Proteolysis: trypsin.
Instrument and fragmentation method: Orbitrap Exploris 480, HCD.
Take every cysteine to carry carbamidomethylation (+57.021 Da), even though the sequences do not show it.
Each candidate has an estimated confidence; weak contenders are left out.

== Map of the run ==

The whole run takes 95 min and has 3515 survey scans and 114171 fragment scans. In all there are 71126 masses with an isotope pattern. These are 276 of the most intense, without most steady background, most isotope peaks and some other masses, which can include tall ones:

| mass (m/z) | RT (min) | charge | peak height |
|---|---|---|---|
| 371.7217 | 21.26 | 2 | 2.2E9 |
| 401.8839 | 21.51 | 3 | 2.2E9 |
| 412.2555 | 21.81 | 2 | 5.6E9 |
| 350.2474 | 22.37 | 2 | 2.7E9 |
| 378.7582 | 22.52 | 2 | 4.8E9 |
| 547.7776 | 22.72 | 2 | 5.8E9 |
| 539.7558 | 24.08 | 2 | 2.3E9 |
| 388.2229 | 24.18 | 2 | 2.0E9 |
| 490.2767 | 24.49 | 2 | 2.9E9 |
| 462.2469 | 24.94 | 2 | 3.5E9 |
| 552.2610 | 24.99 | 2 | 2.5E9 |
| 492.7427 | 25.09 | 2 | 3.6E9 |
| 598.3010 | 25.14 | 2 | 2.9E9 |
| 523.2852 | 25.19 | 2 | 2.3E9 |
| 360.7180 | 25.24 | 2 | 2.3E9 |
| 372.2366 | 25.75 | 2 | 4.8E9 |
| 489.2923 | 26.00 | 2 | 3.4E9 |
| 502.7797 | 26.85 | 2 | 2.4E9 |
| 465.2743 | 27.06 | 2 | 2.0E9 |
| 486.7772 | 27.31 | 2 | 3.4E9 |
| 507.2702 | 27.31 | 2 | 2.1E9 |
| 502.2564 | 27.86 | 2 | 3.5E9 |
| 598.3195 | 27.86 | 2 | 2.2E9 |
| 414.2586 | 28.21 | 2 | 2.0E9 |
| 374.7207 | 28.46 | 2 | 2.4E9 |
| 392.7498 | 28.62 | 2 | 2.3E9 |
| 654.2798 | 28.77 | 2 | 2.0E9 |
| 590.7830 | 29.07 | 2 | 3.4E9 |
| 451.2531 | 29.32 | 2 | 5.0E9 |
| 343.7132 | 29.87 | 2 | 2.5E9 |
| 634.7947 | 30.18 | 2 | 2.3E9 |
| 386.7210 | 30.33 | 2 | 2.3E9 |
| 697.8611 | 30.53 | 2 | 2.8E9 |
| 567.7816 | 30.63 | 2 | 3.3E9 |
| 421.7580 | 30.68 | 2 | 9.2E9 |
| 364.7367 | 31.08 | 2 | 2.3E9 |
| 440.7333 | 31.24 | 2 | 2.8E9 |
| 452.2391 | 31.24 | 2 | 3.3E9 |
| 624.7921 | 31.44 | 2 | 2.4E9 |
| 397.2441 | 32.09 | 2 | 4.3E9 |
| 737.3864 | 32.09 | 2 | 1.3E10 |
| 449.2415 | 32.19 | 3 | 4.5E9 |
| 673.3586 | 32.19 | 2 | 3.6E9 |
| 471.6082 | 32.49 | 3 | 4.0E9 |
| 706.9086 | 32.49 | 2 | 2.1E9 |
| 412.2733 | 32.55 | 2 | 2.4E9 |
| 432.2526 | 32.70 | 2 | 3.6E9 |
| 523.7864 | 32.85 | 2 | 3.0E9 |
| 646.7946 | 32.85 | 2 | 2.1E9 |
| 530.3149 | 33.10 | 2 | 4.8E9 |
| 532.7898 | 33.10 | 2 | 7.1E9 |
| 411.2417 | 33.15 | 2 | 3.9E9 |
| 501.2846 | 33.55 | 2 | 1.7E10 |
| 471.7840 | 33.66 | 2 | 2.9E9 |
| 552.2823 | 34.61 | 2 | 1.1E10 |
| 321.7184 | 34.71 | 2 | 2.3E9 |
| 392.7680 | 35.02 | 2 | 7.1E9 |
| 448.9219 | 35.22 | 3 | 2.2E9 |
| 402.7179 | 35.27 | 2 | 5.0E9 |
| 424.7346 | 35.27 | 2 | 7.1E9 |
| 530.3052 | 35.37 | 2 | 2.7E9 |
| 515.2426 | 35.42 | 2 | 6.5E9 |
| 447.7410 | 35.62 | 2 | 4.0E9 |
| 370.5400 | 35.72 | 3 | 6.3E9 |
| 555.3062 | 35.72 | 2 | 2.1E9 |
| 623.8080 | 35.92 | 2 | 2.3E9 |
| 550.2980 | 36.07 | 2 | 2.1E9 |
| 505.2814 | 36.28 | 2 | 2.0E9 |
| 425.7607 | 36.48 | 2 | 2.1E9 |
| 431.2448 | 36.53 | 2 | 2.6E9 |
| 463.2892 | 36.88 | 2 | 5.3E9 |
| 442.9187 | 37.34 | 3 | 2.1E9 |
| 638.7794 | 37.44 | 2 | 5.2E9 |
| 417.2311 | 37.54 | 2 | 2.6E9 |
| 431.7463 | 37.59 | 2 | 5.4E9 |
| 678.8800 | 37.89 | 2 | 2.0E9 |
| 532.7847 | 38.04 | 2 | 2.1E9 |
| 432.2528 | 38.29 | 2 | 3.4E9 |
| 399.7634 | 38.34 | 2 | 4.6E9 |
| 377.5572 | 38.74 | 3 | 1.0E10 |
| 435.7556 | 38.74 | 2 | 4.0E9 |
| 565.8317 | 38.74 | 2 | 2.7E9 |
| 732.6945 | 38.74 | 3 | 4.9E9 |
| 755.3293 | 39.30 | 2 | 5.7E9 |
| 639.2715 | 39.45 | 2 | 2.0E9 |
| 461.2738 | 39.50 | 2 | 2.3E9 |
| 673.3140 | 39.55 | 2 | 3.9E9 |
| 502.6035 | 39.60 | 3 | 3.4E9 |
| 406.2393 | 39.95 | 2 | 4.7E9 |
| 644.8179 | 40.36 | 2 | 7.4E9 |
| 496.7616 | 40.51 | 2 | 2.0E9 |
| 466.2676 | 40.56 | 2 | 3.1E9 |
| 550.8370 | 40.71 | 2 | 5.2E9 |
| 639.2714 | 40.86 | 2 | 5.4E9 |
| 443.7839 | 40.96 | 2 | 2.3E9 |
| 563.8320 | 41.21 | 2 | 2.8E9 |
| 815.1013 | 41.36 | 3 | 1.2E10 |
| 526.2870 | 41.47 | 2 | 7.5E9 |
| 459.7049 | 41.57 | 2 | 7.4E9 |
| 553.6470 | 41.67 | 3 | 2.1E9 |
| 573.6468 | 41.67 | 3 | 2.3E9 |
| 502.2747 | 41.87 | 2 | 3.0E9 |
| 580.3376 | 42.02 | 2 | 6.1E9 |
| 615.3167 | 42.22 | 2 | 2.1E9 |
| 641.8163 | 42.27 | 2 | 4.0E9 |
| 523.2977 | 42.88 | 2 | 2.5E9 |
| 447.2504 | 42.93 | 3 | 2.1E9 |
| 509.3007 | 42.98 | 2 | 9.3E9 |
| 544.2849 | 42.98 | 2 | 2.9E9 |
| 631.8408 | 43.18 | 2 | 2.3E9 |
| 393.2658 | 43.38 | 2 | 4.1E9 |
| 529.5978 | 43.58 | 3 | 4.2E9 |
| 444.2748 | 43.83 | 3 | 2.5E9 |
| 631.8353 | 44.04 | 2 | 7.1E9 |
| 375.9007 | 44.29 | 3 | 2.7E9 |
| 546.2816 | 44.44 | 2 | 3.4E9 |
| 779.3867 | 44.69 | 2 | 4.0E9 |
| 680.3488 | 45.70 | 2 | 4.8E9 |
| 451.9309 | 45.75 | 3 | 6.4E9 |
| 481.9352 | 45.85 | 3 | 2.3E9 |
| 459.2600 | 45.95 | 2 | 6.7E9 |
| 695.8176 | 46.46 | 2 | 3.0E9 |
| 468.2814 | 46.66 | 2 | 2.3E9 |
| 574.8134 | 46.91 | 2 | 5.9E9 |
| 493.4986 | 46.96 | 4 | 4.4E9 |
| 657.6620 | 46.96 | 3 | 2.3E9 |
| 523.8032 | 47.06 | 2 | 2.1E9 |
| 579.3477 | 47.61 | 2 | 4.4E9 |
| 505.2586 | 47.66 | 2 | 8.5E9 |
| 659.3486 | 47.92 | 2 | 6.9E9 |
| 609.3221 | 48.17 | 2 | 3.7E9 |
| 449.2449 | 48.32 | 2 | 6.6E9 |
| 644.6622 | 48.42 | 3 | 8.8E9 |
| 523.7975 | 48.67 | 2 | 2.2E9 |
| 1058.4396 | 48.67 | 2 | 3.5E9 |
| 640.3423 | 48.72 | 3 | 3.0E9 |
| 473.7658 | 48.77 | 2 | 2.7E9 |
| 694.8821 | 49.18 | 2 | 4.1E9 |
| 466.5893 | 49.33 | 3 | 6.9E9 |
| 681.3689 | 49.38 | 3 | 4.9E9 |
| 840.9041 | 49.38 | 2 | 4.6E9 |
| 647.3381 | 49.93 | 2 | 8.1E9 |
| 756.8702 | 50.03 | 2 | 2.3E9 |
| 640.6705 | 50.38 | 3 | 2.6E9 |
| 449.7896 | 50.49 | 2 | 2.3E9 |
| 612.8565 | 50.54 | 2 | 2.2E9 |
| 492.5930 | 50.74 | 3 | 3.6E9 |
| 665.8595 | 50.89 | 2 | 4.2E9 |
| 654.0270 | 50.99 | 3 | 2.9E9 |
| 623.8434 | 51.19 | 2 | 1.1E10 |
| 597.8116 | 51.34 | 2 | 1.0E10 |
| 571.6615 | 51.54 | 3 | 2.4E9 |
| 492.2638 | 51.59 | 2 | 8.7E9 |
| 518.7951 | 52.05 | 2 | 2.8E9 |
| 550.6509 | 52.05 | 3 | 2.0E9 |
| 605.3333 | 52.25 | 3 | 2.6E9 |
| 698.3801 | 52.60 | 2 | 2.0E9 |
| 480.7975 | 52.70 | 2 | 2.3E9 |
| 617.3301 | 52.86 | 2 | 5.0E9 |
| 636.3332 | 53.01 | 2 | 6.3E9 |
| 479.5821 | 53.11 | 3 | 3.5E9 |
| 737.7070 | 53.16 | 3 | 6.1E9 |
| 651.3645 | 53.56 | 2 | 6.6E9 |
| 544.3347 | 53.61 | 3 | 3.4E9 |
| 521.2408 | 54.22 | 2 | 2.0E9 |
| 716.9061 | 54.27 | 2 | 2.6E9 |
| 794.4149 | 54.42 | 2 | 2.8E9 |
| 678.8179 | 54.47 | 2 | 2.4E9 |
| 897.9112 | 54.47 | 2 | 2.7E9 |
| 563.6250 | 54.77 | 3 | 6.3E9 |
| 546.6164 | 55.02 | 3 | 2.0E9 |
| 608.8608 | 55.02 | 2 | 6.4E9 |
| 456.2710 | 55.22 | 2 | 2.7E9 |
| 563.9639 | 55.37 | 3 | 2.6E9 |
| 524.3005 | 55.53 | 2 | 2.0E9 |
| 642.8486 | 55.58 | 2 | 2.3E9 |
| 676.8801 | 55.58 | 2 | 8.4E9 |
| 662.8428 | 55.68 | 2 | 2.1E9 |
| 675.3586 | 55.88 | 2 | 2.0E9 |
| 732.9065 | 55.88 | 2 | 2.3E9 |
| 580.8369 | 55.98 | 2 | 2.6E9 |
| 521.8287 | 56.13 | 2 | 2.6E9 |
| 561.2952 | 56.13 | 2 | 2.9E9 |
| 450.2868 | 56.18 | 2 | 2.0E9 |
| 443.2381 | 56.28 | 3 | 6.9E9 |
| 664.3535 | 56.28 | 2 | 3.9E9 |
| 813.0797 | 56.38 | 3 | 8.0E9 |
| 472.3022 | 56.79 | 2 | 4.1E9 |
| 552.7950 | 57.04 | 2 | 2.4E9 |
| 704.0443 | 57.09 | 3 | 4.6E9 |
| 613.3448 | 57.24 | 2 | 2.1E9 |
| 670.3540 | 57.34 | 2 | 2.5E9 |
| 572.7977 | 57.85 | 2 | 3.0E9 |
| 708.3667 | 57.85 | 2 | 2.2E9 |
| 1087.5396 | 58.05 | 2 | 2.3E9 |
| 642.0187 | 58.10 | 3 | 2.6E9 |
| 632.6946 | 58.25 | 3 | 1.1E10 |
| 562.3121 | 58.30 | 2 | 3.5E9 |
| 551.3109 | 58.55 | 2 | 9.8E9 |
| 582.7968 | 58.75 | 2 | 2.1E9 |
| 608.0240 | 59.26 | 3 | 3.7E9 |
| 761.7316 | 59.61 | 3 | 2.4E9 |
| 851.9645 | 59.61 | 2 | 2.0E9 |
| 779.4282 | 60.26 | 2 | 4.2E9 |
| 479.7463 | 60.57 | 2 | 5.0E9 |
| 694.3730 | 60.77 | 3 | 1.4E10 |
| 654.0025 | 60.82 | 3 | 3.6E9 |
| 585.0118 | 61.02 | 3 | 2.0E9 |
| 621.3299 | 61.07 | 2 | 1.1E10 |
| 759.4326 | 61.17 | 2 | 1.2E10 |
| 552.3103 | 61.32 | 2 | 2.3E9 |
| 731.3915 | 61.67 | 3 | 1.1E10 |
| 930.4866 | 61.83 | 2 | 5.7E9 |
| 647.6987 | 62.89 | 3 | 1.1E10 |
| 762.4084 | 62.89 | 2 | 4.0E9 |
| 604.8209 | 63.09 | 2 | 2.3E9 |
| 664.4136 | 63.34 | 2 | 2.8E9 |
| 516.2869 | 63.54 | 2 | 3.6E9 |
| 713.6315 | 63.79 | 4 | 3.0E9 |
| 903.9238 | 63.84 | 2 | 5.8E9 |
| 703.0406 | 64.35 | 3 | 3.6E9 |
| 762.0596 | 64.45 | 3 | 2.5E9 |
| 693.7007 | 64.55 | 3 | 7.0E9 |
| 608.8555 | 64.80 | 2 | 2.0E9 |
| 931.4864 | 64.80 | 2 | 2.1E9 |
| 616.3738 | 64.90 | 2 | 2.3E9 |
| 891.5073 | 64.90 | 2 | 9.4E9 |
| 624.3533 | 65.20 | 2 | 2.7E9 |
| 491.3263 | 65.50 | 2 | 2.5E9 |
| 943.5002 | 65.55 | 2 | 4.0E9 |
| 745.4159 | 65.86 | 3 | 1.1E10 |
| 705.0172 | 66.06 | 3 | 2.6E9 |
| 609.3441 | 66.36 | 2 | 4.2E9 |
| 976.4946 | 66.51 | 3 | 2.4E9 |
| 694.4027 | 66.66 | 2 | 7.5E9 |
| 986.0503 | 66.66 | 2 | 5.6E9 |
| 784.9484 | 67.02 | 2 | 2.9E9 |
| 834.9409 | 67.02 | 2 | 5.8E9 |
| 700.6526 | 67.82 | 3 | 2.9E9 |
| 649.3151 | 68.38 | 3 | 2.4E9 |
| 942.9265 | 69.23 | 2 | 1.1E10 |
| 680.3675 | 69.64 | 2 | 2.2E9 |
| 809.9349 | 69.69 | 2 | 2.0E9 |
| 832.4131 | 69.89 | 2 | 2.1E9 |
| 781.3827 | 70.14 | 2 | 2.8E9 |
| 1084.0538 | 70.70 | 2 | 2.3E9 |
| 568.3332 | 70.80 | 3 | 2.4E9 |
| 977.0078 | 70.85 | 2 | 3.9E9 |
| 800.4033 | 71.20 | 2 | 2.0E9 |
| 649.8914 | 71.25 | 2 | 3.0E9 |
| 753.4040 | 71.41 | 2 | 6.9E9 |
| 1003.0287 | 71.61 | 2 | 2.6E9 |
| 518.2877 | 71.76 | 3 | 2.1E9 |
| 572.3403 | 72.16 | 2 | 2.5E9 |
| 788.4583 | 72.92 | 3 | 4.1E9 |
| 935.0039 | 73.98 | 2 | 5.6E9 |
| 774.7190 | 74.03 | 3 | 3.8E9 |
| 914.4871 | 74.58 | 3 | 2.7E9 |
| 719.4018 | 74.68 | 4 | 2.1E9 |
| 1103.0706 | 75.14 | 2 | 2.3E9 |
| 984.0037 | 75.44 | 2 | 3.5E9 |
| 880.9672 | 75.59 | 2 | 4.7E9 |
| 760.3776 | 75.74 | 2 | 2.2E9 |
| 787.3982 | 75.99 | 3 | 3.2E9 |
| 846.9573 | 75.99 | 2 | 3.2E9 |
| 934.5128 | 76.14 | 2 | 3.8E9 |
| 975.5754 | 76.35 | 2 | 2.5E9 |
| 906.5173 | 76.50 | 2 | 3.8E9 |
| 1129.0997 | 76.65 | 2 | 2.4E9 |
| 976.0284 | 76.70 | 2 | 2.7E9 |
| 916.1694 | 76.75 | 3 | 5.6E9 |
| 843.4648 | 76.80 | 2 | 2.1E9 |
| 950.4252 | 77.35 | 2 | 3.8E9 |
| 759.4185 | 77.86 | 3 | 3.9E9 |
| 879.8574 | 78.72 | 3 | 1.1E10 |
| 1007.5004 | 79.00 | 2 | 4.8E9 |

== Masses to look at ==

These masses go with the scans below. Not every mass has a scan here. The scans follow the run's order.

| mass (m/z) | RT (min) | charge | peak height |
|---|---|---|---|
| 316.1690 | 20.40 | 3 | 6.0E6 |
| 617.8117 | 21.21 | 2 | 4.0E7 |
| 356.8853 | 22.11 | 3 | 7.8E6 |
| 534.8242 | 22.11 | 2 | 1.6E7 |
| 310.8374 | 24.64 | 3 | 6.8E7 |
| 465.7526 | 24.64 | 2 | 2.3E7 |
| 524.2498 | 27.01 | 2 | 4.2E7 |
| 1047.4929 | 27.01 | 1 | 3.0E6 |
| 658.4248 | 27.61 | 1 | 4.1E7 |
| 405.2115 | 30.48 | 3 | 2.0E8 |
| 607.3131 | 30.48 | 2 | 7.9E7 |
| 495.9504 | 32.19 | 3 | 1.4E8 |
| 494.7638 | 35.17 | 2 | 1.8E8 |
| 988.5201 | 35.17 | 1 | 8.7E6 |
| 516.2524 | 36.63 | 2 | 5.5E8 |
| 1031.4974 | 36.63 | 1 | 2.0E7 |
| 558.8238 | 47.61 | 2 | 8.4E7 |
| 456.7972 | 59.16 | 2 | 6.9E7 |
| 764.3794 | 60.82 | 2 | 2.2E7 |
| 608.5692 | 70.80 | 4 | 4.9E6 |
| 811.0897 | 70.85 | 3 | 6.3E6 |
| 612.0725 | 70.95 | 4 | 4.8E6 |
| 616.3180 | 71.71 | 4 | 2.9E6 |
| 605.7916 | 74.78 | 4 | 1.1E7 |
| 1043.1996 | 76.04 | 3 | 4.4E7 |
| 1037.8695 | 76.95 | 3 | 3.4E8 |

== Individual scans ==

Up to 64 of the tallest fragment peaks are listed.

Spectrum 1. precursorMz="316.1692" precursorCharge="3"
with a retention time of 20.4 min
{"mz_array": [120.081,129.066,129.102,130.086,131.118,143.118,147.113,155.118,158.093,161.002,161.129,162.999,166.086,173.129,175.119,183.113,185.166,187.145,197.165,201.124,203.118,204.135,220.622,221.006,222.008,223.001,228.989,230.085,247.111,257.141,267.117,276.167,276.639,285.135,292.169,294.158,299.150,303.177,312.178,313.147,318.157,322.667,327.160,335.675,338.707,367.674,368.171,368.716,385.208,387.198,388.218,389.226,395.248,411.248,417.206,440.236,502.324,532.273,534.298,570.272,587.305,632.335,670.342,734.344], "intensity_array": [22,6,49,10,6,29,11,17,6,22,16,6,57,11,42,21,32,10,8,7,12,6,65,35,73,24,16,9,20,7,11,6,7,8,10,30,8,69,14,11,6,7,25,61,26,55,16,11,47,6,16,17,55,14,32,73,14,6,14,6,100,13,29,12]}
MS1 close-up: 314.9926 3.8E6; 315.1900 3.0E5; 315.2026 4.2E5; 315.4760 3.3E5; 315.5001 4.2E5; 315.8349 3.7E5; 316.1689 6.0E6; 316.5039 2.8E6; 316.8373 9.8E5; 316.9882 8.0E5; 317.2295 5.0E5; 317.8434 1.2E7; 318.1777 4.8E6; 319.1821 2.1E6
Best match: IVM(ox)FHGAR
Confidence: very high, 99%
Marked peaks:
immonium F	120.08
y1-NH3	158.09
y1	175.12
a2	185.17
y4²⁺	220.62
y5²⁺	294.16
y3	303.18
b5²⁺	322.67
y6-CH4SO²⁺	335.68
y6²⁺	367.67
y7-CH4SO²⁺	385.21
y7²⁺	417.21
y4	440.24
y5-NH3	570.27
y5	587.31
y6-CH4SO	670.34
y6	734.34

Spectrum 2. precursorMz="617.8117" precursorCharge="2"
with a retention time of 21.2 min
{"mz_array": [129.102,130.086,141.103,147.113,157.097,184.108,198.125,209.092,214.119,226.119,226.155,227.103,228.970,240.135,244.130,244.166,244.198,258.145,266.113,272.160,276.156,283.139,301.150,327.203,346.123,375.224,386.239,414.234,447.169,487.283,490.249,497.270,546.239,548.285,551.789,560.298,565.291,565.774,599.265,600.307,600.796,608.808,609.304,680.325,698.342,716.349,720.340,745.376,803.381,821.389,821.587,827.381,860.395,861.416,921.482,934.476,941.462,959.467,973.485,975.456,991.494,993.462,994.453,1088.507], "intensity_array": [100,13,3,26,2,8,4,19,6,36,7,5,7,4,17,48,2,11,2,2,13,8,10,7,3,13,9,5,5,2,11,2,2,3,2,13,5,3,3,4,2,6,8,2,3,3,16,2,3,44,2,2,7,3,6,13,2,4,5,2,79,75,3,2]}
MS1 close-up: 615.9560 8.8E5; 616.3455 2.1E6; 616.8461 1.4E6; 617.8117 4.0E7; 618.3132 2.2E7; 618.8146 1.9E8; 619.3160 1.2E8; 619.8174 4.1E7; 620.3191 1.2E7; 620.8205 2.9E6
Best match: DKGLSTE(me)DVEK
Confidence: moderate, 80%
Runners-up: none of these [very low, 20%]
Marked peaks:
y1-H2O	129.10
y1-NH3	130.09
y1	147.11
b2-H2O	226.12
b2-NH3	227.10
b2	244.13
y2-H2O	258.15
y2	276.16
b3-H2O	283.14
b3	301.15
y3	375.22
a4	386.24
b4	414.23
int STE(me)D	447.17
y4	490.25
y10-NH3²⁺	551.79
y10²⁺	560.30
precursor-H2O²⁺	608.81
precursor-NH3²⁺	609.30
y6-H2O	716.35
b7	745.38
y7-H2O	803.38
y7	821.39
b8	860.40
y8	934.48
b9-H2O	941.46
b9	959.47
y9-H2O	973.49
y9	991.49
b10	1088.51

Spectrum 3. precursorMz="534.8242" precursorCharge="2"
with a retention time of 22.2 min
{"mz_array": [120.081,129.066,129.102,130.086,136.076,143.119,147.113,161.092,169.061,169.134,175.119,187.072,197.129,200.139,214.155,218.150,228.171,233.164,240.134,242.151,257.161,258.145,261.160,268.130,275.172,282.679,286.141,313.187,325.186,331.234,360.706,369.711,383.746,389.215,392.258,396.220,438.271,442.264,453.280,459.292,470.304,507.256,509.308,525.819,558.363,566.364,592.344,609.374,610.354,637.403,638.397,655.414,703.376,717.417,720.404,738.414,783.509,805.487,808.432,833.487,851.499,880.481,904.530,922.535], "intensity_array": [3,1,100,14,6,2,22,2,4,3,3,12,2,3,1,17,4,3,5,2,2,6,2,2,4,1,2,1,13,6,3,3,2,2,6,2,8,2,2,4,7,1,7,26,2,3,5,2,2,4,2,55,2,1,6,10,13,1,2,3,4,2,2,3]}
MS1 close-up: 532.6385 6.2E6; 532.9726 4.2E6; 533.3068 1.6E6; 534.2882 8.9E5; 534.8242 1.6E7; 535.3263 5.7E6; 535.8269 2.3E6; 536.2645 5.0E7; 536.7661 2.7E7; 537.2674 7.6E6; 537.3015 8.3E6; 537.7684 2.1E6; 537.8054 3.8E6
Best match: EGVKPVQLAK
Confidence: very high, 99%
Marked peaks:
y1-H2O	129.10
y1-NH3	130.09
y1	147.11
b2-H2O	169.06
int PV-CO	169.13
b2	187.07
int PV	197.13
y2-H2O	200.14
int QL-CO	214.16
y2	218.15
int VK	228.17
int QL	242.15
a3	258.15
b3-H2O	268.13
b3	286.14
int QLA	313.19
int PVQ	325.19
y3	331.23
b7-H2O²⁺	360.71
b7²⁺	369.71
y7-NH3²⁺	383.75
y7²⁺	392.26
b4-H2O	396.22
int PVQL	438.27
y4-NH3	442.26
int KPVQ	453.28
y4	459.29
y9²⁺	470.30
int PVQLA	509.31
precursor-H2O²⁺	525.82
y5	558.36
b6-H2O	592.34
b6	610.35
y6	655.41
b7-H2O	720.40
b7	738.41
y7	783.51
b8-H2O	833.49
b8	851.50
b9-H2O	904.53
b9	922.54

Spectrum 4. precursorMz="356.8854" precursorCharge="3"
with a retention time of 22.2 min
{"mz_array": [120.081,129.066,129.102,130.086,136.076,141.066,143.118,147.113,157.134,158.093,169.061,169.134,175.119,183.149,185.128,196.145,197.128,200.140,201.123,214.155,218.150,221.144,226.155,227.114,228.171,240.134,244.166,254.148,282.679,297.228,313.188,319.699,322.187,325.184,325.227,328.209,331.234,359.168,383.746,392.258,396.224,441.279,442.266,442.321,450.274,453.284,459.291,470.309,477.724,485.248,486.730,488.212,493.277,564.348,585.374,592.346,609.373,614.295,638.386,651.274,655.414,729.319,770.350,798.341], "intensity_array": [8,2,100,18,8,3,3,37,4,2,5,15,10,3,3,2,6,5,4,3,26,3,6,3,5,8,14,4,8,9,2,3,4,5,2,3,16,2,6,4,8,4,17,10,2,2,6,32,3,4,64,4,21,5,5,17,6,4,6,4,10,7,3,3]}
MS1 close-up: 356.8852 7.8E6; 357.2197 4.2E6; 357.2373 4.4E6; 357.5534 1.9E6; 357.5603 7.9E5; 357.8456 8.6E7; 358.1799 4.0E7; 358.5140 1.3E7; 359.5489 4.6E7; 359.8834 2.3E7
The same neutral mass as scan 3, at another charge and at about the same time. The peaks in common include scan 3's y1, y2, y3, y4, y6, y7²⁺ and y9²⁺.
Best match: EGVKPVQLAK
Confidence: very high, 99%
Marked peaks:
y1-H2O	129.10
y1-NH3	130.09
y1	147.11
b2-H2O	169.06
y2-H2O	200.14
y2-NH3	201.12
y2	218.15
int QLA	313.19
y6-NH3²⁺	319.70
int PVQ	325.18
y6²⁺	328.21
y3	331.23
y7-NH3²⁺	383.75
y7²⁺	392.26
b4-H2O	396.22
y4-H2O	441.28
y4-NH3	442.27
int KPVQ	453.28
y4	459.29
y9²⁺	470.31
b5-H2O	493.28
b6-H2O	592.35
y6-NH3	638.39
y6	655.41

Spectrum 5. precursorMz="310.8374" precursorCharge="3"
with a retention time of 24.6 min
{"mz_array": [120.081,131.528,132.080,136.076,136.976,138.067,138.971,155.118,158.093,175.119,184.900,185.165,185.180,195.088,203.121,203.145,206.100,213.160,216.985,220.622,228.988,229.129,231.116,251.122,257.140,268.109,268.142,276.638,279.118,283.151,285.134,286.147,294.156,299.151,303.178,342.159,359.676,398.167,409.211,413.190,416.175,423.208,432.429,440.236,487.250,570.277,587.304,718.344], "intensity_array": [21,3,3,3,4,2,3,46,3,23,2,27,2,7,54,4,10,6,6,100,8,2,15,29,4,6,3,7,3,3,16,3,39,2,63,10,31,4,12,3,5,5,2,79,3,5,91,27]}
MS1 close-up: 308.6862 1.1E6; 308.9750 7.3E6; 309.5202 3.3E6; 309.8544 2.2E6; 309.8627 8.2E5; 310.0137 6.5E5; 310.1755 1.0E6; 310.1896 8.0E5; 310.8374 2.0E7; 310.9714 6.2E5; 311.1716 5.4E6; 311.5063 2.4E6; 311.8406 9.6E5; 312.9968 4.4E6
Compared with scan 1, this peptide measures about 16.00 Da lighter. Recurring here: scan 1's y1, y3, y4, y4²⁺, y5 and y5²⁺. Shifted by that mass, divided by the ion's charge: scan 1's y6 to 718.34, y6²⁺ to 359.68, y7²⁺ to 409.21.
Best match: IVMFHGAR
Confidence: very high, 99%
Marked peaks:
immonium F	120.08
y1-NH3	158.09
y1	175.12
a2	185.17
int HG	195.09
int VM-CO	203.12
b2	213.16
y4²⁺	220.62
y2-NH3	229.13
int VM	231.12
int MF-CO	251.12
int FH-CO	257.14
int MF	279.12
int FH	285.13
y5²⁺	294.16
y3	303.18
int FHG	342.16
y6²⁺	359.68
y7²⁺	409.21
int FHGA	413.19
int MFH	416.18
y4-NH3	423.21
y4	440.24
y5-NH3	570.28
y5	587.30
y6	718.34

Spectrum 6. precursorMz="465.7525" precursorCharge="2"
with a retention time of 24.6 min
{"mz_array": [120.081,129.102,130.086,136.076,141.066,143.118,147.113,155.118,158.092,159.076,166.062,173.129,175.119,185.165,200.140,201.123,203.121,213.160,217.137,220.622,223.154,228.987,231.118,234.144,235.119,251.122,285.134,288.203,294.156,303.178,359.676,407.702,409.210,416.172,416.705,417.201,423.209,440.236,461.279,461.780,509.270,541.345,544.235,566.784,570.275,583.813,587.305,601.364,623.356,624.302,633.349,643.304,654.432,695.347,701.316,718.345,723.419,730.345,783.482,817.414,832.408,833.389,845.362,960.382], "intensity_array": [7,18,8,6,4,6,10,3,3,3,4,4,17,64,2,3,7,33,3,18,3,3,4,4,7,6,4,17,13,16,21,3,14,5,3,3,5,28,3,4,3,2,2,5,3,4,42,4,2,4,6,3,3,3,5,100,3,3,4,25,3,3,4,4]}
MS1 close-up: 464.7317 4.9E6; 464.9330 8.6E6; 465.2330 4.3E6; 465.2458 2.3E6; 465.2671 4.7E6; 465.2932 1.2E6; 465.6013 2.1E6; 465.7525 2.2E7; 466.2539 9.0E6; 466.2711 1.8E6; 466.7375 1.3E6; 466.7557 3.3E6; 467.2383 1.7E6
The same neutral mass as scan 5, at another charge and at about the same time. Shared peaks include that scan's y3, y4, y4²⁺, y5, y5²⁺, y6, y6²⁺ and y7²⁺.
Best match: IVMFHGAR
Confidence: very high, 99%
Marked peaks:
immonium F	120.08
y1-NH3	158.09
y1	175.12
a2	185.17
int VM-CO	203.12
b2	213.16
y4²⁺	220.62
int VM	231.12
int FH	285.13
y5²⁺	294.16
y3	303.18
y6²⁺	359.68
y7²⁺	409.21
int MFH	416.17
y4-NH3	423.21
y4	440.24
y5-NH3	570.28
y5	587.31
y6-NH3	701.32
y6	718.35
y7	817.41

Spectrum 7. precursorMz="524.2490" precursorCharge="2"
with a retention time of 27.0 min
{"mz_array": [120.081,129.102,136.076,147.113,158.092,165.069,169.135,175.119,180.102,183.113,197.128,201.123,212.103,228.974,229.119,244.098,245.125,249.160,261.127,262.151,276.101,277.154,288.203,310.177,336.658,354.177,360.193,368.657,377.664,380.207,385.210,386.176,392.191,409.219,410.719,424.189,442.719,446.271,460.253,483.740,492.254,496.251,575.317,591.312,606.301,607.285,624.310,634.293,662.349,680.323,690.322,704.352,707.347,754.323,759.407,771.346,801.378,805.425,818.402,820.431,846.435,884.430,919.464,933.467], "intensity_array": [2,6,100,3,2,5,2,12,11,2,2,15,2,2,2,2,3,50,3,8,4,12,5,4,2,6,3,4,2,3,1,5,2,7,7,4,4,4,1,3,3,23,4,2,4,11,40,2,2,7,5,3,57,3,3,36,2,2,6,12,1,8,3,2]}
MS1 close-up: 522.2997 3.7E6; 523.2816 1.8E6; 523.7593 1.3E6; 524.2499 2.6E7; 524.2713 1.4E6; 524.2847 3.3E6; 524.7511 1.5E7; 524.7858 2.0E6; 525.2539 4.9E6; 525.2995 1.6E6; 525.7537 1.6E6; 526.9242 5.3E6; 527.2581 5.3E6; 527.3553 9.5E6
Best match: YLM(ox)QSFSR
Confidence: very high, 99%
Marked peaks:
immonium F	120.08
immonium Y	136.08
y1-NH3	158.09
y1	175.12
y2-NH3	245.13
a2	249.16
int LM(ox)	261.13
y2	262.15
int M(ox)Q	276.10
b2	277.15
y6-CH4SO²⁺	354.18
b3-CH4SO	360.19
y6-NH3²⁺	377.66
y6²⁺	386.18
y3-NH3	392.19
y3	409.22
y7-CH4SO²⁺	410.72
b3	424.19
y7²⁺	442.72
precursor-CH4SO²⁺	492.25
y4	496.25
y5-H2O	606.30
y5-NH3	607.29
y5	624.31
y6-CH4SO	707.35
y6-NH3	754.32
y6	771.35
y7-CH4SO	820.43
y7	884.43

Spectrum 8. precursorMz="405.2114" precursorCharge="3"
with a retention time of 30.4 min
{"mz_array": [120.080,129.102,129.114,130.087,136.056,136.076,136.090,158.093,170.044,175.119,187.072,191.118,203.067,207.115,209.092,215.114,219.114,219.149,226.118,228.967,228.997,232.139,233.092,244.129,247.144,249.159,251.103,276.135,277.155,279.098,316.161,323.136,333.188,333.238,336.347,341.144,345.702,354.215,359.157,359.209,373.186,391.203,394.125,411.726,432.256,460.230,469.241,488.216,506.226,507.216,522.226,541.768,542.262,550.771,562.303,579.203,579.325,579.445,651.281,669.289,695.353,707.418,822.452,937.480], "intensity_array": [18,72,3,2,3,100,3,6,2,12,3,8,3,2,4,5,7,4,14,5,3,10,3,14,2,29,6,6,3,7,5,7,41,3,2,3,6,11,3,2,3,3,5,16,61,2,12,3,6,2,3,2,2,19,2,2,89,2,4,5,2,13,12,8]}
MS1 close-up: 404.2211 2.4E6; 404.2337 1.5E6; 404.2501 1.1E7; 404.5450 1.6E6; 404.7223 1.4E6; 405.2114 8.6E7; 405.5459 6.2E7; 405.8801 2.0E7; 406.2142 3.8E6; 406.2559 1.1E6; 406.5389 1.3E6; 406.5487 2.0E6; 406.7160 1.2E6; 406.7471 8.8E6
Best match: LYDDKFVTGR
Confidence: high, 90%
Runners-up: IYDDKFVTGR [very low, 10%]
Marked peaks, taking the likeliest candidate:
immonium F	120.08
immonium R	129.11
immonium Y	136.08
y1-NH3	158.09
y1	175.12
y2-NH3	215.11
int FV-CO	219.15
y2	232.14
int DK	244.13
int FV	247.14
a2	249.16
int YD-CO	251.10
b2	277.16
int YD	279.10
y3-NH3	316.16
y3	333.19
y6-NH3²⁺	345.70
y6²⁺	354.22
int DDK	359.16
int YDD	394.13
y7²⁺	411.73
y4	432.26
y8-H2O²⁺	460.23
y8²⁺	469.24
int DDKF	506.23
b4	507.22
y9-H2O²⁺	541.77
y9-NH3²⁺	542.26
y9²⁺	550.77
y5-NH3	562.30
y5	579.33
y6	707.42
y7	822.45
y8	937.48

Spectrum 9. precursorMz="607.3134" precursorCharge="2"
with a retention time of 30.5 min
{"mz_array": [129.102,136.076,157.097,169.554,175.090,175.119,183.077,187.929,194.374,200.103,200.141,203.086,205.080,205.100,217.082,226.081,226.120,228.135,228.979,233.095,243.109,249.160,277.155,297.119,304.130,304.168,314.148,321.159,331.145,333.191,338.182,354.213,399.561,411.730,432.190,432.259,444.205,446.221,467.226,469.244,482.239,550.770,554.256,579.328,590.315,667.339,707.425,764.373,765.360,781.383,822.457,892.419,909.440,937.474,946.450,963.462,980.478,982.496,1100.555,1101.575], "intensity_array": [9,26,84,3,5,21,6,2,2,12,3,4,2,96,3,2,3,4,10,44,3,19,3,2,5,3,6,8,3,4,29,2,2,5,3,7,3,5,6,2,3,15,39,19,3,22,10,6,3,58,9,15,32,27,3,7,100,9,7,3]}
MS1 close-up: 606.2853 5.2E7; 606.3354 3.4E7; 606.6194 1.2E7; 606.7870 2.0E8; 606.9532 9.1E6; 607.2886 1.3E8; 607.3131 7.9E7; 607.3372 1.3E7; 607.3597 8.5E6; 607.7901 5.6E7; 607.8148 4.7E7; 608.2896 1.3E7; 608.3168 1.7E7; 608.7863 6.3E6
The same neutral mass as scan 8, at another charge and at about the same time. Shared peaks include that scan's y5, y6, y6²⁺, y7, y7²⁺, y8, y8²⁺ and y9²⁺.
Best match: LYDDKFVTGR
Confidence: high, 90%
Runners-up: IYDDKFVTGR [very low, 10%]
Marked peaks, taking the likeliest candidate:
immonium Y	136.08
y1	175.12
a2	249.16
b2	277.16
y3	333.19
y6²⁺	354.21
y7²⁺	411.73
y4	432.26
y8²⁺	469.24
y9²⁺	550.77
y5	579.33
y6	707.43
b6-H2O	764.37
b6-NH3	765.36
y7	822.46
y8	937.47
b8	982.50
y9	1100.56

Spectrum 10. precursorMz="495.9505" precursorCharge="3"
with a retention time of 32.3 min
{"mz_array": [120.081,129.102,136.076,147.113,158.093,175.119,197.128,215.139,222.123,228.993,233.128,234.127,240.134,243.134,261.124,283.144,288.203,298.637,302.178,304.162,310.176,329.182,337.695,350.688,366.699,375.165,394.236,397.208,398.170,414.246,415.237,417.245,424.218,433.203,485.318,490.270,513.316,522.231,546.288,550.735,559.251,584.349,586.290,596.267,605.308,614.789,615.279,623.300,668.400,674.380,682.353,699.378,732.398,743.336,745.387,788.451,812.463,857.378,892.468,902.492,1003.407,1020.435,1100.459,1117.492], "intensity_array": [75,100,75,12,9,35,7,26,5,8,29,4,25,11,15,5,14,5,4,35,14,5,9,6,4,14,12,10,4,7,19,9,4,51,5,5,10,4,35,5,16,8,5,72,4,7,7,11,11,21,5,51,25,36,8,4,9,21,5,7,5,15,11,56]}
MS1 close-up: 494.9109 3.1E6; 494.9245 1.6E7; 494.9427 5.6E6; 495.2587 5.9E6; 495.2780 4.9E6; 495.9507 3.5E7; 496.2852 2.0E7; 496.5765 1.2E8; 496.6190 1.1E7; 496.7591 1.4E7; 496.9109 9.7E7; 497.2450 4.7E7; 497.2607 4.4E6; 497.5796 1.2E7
Best match: RGVTVADLKEEIR
Confidence: very high, 99%
Marked peaks:
y1-NH3	158.09
y1	175.12
y2	288.20
y5-NH3²⁺	329.18
y5²⁺	337.70
y6²⁺	394.24
b4	414.25
y3	417.25
a5	485.32
precursor-NH3³⁺	490.27
b5	513.32
y4	546.29
b6	584.35
y5	674.38
b7-NH3	682.35
b7	699.38
b8	812.46
y7	902.49
Looks chimeric with: LEKPYNFYEER (3+), giving b2 243.13, y2 304.16, y3 433.20, y4 596.27, y5 743.34, b6 745.39, y6 857.38, y7 1020.44, y8 1117.49

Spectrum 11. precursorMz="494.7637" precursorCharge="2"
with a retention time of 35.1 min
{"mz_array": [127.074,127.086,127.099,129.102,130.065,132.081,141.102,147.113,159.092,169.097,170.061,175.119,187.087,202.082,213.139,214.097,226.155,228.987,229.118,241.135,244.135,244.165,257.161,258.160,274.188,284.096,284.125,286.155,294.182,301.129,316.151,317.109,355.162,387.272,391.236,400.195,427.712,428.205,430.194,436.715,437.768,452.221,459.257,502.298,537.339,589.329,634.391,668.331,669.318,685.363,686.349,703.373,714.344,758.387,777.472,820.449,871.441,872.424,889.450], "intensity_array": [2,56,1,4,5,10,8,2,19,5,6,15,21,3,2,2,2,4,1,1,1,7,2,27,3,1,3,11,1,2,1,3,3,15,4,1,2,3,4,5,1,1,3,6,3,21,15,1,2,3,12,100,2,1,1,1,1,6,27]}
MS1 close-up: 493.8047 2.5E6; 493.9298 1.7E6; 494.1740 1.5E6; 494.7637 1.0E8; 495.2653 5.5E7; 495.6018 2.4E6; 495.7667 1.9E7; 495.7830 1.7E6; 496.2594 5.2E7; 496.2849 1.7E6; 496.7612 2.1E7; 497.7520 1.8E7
Best match: VWNSDLVR
Confidence: very high, 99%
Marked peaks:
immonium W	159.09
y1	175.12
int NS	202.08
int DL	229.12
y2-NH3	257.16
a2	258.16
y2	274.19
b2	286.16
int WN	301.13
int SDL	316.15
int NSD	317.11
y3	387.27
b3	400.20
int NSDL	430.19
y7-NH3²⁺	436.72
y4	502.30
y5	589.33
y6-H2O	685.36
y6-NH3	686.35
y6	703.37
y7-H2O	871.44
y7-NH3	872.42
y7	889.45

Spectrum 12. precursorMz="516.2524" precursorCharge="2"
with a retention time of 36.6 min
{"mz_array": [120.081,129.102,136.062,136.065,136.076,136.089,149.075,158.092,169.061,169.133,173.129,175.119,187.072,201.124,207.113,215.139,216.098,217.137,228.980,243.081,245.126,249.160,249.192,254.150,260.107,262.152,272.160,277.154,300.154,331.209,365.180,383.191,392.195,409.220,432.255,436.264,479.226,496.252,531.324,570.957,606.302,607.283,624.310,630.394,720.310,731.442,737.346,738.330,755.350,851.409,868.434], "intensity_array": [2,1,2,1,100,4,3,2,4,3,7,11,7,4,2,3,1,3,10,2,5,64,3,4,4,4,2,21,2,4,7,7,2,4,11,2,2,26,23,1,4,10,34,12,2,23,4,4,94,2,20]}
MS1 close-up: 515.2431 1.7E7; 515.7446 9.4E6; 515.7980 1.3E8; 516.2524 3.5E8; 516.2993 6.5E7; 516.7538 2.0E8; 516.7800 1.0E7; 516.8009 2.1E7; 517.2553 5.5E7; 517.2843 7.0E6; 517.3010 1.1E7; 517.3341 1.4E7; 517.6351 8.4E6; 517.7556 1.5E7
Compared with scan 7, this peptide measures about 15.99 Da lighter. Shared peaks include scan 7's b2, y1, y2, y3, y4 and y5. Shifted by that mass: that scan's y6 to 755.35, y7 to 868.43.
Best match: YLMQSFSR
Confidence: very high, 99%
Marked peaks:
immonium F	120.08
immonium Y	136.08
y1-NH3	158.09
y1	175.12
int QS	216.10
y2-NH3	245.13
a2	249.16
int MQ	260.11
y2	262.15
b2	277.15
y3-NH3	392.20
y3	409.22
y4-NH3	479.23
y4	496.25
y5-H2O	606.30
y5-NH3	607.28
y5	624.31
y6-H2O	737.35
y6-NH3	738.33
y6	755.35
y7-NH3	851.41
y7	868.43

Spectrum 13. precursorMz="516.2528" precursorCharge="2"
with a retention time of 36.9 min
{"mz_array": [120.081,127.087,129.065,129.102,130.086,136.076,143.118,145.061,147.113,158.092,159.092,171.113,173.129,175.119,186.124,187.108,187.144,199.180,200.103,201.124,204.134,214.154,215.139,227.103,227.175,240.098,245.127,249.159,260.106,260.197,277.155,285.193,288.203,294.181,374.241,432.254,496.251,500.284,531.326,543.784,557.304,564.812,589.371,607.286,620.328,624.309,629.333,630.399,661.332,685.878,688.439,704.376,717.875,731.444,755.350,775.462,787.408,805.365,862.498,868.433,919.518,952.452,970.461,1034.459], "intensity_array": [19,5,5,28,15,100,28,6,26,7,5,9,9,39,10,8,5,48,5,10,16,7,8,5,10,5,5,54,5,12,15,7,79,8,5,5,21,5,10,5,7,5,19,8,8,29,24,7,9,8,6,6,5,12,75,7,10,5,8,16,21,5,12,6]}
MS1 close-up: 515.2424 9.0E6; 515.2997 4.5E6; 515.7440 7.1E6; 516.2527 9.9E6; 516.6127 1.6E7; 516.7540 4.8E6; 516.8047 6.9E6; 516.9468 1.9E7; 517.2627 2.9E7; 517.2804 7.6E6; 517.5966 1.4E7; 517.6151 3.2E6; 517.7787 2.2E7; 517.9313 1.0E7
The same precursor as scan 12 and at about the same time. The peaks in common include scan 12's b2, y1, y4, y5, y6 and y7.
Best match: YLMQSFSR
Confidence: very high, 99%
Marked peaks:
immonium F	120.08
immonium Y	136.08
y1-NH3	158.09
y1	175.12
y2-NH3	245.13
a2	249.16
b2	277.16
y4	496.25
y5-NH3	607.29
y5	624.31
y6	755.35
y7	868.43

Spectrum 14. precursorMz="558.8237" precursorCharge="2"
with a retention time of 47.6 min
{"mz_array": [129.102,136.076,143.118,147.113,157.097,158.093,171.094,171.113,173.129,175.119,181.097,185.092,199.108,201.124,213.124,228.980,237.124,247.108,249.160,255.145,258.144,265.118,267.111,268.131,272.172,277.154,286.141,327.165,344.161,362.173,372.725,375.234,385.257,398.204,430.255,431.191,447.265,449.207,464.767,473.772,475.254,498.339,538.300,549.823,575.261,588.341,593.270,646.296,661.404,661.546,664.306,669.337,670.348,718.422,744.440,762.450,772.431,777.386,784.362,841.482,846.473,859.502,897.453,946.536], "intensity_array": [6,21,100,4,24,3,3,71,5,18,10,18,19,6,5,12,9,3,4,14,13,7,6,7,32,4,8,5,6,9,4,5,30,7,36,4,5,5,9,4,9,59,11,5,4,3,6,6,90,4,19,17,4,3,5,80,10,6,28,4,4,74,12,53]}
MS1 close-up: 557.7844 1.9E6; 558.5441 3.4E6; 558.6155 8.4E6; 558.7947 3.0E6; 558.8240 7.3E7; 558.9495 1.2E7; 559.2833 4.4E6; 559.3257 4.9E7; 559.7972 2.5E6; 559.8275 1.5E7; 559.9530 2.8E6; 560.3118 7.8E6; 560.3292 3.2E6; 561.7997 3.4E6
Best match: GISPTYIIPR
Confidence: very high, 99%
Marked peaks:
immonium Y	136.08
a2	143.12
int SP-CO	157.10
y1-NH3	158.09
b2	171.11
int IS-CO	173.13
y1	175.12
int PT-H2O	181.10
int SP	185.09
int PT	199.11
int IS	201.12
int TY-CO	237.12
int TY-H2O	247.11
int YI-CO	249.16
y2-NH3	255.15
b3	258.14
int TY	265.12
int SPT-H2O	268.13
y2	272.17
int YI	277.15
int SPT	286.14
int PTY-H2O	344.16
int PTY	362.17
y6-H2O²⁺	372.73
y3	385.26
y7²⁺	430.26
int SPTY	449.21
y8-H2O²⁺	464.77
y8²⁺	473.77
int PTYI	475.25
y4	498.34
precursor-H2O²⁺	549.82
int PTYII	588.34
y5	661.40
y6-H2O	744.44
y6	762.45
y7	859.50
y8	946.54
Looks chimeric with: EHPTQALIDMYTVR (3+), giving b2 267.11, y3 375.23, y4 538.30, b5 593.27, b6 664.31, y5 669.34, b7 777.39, y6 784.36, y7 897.45

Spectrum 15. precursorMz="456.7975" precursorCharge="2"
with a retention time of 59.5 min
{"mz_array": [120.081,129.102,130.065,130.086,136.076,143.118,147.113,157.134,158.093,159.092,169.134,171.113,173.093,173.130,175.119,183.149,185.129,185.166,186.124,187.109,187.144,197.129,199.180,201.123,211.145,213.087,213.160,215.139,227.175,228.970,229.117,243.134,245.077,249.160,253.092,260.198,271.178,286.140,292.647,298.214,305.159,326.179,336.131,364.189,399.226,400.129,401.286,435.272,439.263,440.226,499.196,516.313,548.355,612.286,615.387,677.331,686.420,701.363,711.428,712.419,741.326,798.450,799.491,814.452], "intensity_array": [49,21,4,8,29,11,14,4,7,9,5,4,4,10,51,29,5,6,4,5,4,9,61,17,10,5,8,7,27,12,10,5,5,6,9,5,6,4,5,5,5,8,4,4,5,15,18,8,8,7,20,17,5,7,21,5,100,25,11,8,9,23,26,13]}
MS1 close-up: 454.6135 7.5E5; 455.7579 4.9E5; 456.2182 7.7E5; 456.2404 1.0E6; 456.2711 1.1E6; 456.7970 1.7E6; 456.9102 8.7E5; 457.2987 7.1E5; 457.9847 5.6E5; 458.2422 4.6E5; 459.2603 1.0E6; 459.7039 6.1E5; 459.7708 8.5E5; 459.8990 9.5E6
Best match: LLAVDLLR
Confidence: high, 95%
Marked peaks:
y1-NH3	158.09
y1	175.12
a2	199.18
b2	227.18
y2-NH3	271.18
int AVD	286.14
b3	298.21
int LAVD	399.23
y3	401.29
y4	516.31
y5	615.39
y6	686.42

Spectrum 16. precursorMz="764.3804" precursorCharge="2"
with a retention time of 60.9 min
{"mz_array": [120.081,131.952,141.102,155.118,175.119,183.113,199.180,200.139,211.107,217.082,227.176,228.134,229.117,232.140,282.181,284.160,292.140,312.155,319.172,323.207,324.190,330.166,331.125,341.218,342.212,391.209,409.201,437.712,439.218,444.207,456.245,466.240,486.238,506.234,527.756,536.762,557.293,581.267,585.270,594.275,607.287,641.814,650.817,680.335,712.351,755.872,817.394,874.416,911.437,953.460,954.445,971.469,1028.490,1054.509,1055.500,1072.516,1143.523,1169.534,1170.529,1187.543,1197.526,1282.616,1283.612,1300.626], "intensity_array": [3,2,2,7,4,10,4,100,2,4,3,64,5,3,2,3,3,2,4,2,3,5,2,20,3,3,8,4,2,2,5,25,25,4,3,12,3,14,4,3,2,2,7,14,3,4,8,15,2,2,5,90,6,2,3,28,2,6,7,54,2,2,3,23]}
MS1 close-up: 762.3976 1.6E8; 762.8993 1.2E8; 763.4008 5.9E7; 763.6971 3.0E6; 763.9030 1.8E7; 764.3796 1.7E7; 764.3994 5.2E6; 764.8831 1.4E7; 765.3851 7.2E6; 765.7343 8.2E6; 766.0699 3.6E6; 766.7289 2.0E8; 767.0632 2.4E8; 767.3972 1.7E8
Best match: NLIDTPGHVDFSGR
Confidence: very high, 99%
Marked peaks:
immonium F	120.08
y1	175.12
int LI-CO	199.18
a2	200.14
b2-NH3	211.11
int DT	217.08
int LI	227.18
b2	228.13
int ID	229.12
y2	232.14
int PGH	292.14
int IDT-H2O	312.16
y3	319.17
b3-H2O	323.21
b3-NH3	324.19
int IDT	330.17
b3	341.22
int PGHV	391.21
y7²⁺	409.20
y8²⁺	437.71
b4-NH3	439.22
b4	456.25
y4	466.24
y9²⁺	486.24
int PGHVD	506.23
y10-H2O²⁺	527.76
y10²⁺	536.76
b5	557.29
y5	581.27
y11-H2O²⁺	585.27
y11²⁺	594.28
y12-H2O²⁺	641.81
y12²⁺	650.82
y6	680.34
precursor-NH3²⁺	755.87
y7	817.39
y8	874.42
y9-H2O	953.46
y9-NH3	954.45
y9	971.47
y10-H2O	1054.51
y10	1072.52
y11-H2O	1169.53
y11-H2O iso1	1170.53
y11	1187.54
y12-H2O	1282.62
y12-H2O iso1	1283.61
y12	1300.63

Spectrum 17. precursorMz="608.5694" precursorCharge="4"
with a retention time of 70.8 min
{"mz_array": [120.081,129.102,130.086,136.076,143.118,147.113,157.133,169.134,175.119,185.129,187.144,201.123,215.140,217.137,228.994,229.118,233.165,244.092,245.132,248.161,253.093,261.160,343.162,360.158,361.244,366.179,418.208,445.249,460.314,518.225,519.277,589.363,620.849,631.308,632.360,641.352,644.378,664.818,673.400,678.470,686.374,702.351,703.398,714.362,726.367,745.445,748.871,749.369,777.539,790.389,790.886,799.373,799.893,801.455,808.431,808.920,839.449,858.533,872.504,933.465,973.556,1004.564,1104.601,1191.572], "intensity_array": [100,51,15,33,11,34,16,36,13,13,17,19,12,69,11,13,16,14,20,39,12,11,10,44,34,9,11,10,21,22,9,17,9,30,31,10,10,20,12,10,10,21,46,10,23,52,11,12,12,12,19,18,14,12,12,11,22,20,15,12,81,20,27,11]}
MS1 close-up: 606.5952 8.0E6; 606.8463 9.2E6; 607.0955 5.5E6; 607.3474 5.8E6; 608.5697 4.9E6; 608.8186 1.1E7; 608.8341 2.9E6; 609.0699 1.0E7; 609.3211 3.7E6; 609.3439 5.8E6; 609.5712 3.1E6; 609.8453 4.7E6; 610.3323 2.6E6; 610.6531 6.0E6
Best match: KMEELANFLDHVSTLNEVLTK
Confidence: very high, 99%
Marked peaks:
immonium F	120.08
y1-H2O	129.10
y1-NH3	130.09
y1	147.11
y2	248.16
b6-NH3²⁺	343.16
y3	361.24
int LDH	366.18
y4	460.31
b4	518.23
y11²⁺	620.85
b5	631.31
b11²⁺	664.82
y6-NH3	686.37
b6	702.35
y6	703.40
b12²⁺	714.36
b13-H2O²⁺	748.87
b13-H2O²⁺ iso1	749.37
b7-NH3	799.37
y14²⁺	808.43
y9	1004.56
b10	1191.57
Looks chimeric with: IMDIIIDAVSK (2+), giving b2 245.13, b3 360.16, y5 519.28, y6 632.36, y7 745.45, y8 858.53, y9 973.56, y10 1104.60

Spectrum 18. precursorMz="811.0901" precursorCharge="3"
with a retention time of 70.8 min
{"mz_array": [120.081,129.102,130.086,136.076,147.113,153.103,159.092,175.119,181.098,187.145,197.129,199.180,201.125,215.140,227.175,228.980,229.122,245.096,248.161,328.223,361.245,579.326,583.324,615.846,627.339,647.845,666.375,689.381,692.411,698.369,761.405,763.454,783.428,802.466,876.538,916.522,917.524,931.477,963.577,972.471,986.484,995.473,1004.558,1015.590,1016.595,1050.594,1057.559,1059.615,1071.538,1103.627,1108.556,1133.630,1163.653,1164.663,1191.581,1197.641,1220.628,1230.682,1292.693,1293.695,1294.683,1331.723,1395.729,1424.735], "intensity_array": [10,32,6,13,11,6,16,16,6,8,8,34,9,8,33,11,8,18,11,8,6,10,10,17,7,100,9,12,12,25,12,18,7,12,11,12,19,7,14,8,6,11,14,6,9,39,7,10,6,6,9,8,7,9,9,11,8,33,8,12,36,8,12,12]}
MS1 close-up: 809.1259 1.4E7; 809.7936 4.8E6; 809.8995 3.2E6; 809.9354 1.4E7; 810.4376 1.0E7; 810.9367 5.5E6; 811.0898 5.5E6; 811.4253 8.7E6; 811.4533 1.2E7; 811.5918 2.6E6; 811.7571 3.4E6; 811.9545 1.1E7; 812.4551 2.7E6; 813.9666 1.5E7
Same neutral mass as scan 17, at another charge and at about the same time. Recurring here: scan 17's b10, y1, y2, y3 and y9.
Best match: KMEELANFLDHVSTLNEVLTK
Confidence: high, 90%
Marked peaks:
immonium F	120.08
y1-H2O	129.10
y1-NH3	130.09
y1	147.11
y2	248.16
y3	361.25
y8	917.52
b17²⁺	986.48
y9	1004.56
y10	1103.63
b10	1191.58

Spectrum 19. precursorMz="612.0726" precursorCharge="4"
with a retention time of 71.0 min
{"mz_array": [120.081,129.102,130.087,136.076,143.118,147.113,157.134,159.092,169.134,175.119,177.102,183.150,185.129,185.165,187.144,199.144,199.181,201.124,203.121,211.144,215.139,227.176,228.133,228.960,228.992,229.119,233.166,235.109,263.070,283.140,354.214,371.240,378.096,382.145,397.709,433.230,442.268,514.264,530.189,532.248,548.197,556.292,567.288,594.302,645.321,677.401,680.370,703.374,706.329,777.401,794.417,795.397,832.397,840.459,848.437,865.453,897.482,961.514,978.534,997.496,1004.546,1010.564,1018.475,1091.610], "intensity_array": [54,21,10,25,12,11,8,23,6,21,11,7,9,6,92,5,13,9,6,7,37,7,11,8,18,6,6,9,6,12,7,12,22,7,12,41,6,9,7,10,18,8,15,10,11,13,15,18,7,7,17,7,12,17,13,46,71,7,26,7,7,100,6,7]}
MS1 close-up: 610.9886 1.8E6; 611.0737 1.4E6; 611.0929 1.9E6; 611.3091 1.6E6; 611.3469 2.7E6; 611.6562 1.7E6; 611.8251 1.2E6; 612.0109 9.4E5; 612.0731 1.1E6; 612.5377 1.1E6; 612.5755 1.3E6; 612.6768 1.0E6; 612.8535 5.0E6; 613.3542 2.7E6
Best match: no peptide assigned

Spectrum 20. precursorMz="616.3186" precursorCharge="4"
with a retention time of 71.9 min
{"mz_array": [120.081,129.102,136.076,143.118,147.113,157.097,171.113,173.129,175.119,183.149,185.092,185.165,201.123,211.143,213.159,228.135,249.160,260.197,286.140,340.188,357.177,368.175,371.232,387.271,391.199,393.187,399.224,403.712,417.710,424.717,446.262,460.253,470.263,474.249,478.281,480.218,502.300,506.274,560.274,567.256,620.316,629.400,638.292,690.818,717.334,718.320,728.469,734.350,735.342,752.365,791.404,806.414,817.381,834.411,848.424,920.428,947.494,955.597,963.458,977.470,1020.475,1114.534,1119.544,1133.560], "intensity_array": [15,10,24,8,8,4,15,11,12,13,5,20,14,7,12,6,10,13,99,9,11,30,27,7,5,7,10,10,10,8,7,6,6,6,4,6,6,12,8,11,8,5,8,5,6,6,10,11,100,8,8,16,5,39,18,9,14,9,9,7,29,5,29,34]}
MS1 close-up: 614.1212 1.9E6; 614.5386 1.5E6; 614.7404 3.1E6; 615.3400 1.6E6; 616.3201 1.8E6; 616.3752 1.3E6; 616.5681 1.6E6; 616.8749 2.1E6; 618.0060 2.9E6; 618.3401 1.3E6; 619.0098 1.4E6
Best match: VLSPILSGIMAHESVGHPFEADR
Confidence: moderate, 75%
Runners-up: none of these [very low, 25%]
Marked peaks:
immonium F	120.08
y1	175.12
a2	185.17
b2	213.16
y12²⁺	690.82
y6	734.35
y17²⁺	920.43
y10	1114.53

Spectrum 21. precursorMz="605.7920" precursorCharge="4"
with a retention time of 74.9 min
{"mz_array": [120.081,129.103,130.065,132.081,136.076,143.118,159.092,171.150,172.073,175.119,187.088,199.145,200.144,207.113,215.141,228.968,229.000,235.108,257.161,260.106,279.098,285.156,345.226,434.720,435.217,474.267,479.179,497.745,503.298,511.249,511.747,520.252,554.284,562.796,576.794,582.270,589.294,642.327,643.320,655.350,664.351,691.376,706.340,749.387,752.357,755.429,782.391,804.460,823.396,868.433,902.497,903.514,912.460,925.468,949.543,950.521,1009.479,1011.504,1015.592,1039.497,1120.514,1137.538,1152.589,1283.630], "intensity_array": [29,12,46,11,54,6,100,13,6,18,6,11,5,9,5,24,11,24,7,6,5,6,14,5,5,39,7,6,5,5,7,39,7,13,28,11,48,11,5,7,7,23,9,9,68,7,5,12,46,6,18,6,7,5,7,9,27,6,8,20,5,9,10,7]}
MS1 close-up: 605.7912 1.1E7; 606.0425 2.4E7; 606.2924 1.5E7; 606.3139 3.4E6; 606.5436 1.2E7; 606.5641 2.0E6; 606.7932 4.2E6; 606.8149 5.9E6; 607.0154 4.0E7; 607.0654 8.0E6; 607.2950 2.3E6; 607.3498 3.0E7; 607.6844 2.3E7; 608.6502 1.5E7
Best match: KDHTSWLGNIMQWAYDEAVR
Confidence: very high, 99%
Marked peaks:
immonium Y	136.08
immonium W	159.09
int GN	172.07
y1	175.12
int AY-CO	207.11
int AY	235.11
y2-NH3	257.16
int MQ	260.11
int YD	279.10
int LGN	285.16
y3	345.23
b7²⁺	434.72
b7²⁺ iso1	435.22
y4	474.27
int AYDE	479.18
b9-H2O²⁺	511.25
b9-NH3²⁺	511.75
b9²⁺	520.25
b10²⁺	576.79
y5	589.29
b12²⁺	706.34
y6	752.36
y7	823.40
b7	868.43
y8	1009.48
a9	1011.50
b9	1039.50
y9-NH3	1120.51
y9	1137.54
b10	1152.59
b11	1283.63

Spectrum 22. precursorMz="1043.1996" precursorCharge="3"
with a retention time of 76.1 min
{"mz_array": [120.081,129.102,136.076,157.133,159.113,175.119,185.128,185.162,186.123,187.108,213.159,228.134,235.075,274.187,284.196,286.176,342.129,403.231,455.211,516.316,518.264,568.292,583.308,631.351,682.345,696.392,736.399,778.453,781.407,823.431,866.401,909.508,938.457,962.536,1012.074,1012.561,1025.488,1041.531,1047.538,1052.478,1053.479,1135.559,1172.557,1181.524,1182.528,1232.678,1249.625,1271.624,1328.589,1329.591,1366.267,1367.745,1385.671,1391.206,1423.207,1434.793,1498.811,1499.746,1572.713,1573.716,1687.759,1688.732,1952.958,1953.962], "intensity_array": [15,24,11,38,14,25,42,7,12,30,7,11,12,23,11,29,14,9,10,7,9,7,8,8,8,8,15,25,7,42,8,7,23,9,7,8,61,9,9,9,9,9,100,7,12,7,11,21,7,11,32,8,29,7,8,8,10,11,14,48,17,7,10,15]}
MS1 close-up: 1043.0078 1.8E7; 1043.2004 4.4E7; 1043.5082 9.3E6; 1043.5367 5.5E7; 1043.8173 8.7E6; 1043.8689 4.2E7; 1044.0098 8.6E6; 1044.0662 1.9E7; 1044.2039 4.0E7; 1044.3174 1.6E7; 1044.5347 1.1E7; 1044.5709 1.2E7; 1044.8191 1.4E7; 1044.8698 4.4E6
Best match: ALVSM(ox)LTTEVKPEDLLN(deam)VFADSGYIEVR isolated at M+1
Confidence: high, 85%
Runners-up: none of these [very low, 15%]
Marked peaks:
immonium F	120.08
immonium Y	136.08
a2	157.13
y1	175.12
b2	185.13
y2	274.19
b3	284.20
int PED	342.13
y3	403.23
int PEDL	455.21
y4	516.32
b5	518.26
b6	631.35
y6	736.40
y7	823.43
y8	938.46

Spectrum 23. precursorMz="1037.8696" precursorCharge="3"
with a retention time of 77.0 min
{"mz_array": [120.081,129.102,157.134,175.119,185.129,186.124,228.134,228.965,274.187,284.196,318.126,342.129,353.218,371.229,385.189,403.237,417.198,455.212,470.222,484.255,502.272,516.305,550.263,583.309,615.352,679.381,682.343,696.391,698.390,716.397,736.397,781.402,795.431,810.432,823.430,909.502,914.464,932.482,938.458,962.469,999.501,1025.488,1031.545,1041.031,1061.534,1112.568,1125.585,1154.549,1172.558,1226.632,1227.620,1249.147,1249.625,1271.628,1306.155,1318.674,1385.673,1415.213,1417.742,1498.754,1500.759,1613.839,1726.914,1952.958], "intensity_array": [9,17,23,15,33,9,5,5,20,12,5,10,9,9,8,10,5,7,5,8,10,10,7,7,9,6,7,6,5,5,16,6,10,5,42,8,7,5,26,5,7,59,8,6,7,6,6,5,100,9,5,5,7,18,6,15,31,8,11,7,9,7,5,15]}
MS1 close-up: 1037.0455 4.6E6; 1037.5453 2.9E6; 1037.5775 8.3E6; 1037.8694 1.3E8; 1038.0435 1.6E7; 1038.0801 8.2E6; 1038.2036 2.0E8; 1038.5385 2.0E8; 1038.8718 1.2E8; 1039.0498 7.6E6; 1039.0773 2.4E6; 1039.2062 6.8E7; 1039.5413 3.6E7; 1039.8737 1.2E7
Best match: ALVSMLTTEVKPEDLLN(deam)VFADSGYIEVR isolated at M+1
Confidence: high, 90%
Marked peaks:
immonium F	120.08
a2	157.13
y1	175.12
b2	185.13
y2	274.19
b3	284.20
int PED	342.13
b4-H2O	353.22
b4	371.23
int PEDL	455.21
int KPED	470.22
b5-H2O	484.26
b5	502.27
b6	615.35
y5	679.38
b7-H2O	698.39
b7	716.40
y6	736.40
y7	823.43
y8	938.46
precursor-H2O³⁺	1031.55

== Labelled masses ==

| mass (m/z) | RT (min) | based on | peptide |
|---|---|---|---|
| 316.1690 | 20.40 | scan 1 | IVM(ox)FHGAR |
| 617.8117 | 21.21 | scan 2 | DKGLSTE(me)DVEK (uncertain) |
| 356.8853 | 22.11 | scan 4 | EGVKPVQLAK |
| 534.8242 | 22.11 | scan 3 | EGVKPVQLAK |
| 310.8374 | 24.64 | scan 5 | IVMFHGAR |
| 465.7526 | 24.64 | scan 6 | IVMFHGAR |
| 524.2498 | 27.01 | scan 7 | YLM(ox)QSFSR |
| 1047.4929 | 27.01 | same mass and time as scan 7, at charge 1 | YLM(ox)QSFSR |
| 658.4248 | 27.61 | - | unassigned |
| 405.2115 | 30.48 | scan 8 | LYDDKFVTGR |
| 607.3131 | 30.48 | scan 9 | LYDDKFVTGR |
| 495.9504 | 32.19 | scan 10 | RGVTVADLKEEIR |
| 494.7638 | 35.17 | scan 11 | VWNSDLVR |
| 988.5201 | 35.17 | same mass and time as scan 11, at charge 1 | VWNSDLVR |
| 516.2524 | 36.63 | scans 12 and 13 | YLMQSFSR |
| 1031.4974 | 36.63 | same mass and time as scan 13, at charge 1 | YLMQSFSR |
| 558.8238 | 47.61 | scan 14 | GISPTYIIPR |
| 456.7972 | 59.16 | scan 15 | LLAVDLLR |
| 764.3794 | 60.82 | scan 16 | NLIDTPGHVDFSGR |
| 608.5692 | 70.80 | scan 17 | KMEELANFLDHVSTLNEVLTK |
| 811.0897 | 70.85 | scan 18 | KMEELANFLDHVSTLNEVLTK |
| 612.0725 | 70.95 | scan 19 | unassigned |
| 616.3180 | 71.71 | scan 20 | VLSPILSGIMAHESVGHPFEADR (uncertain) |
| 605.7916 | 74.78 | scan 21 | KDHTSWLGNIMQWAYDEAVR |
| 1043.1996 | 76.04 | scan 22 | ALVSM(ox)LTTEVKPEDLLN(deam)VFADSGYIEVR isolated at M+1 |
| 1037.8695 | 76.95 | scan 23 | ALVSMLTTEVKPEDLLN(deam)VFADSGYIEVR isolated at M+1 |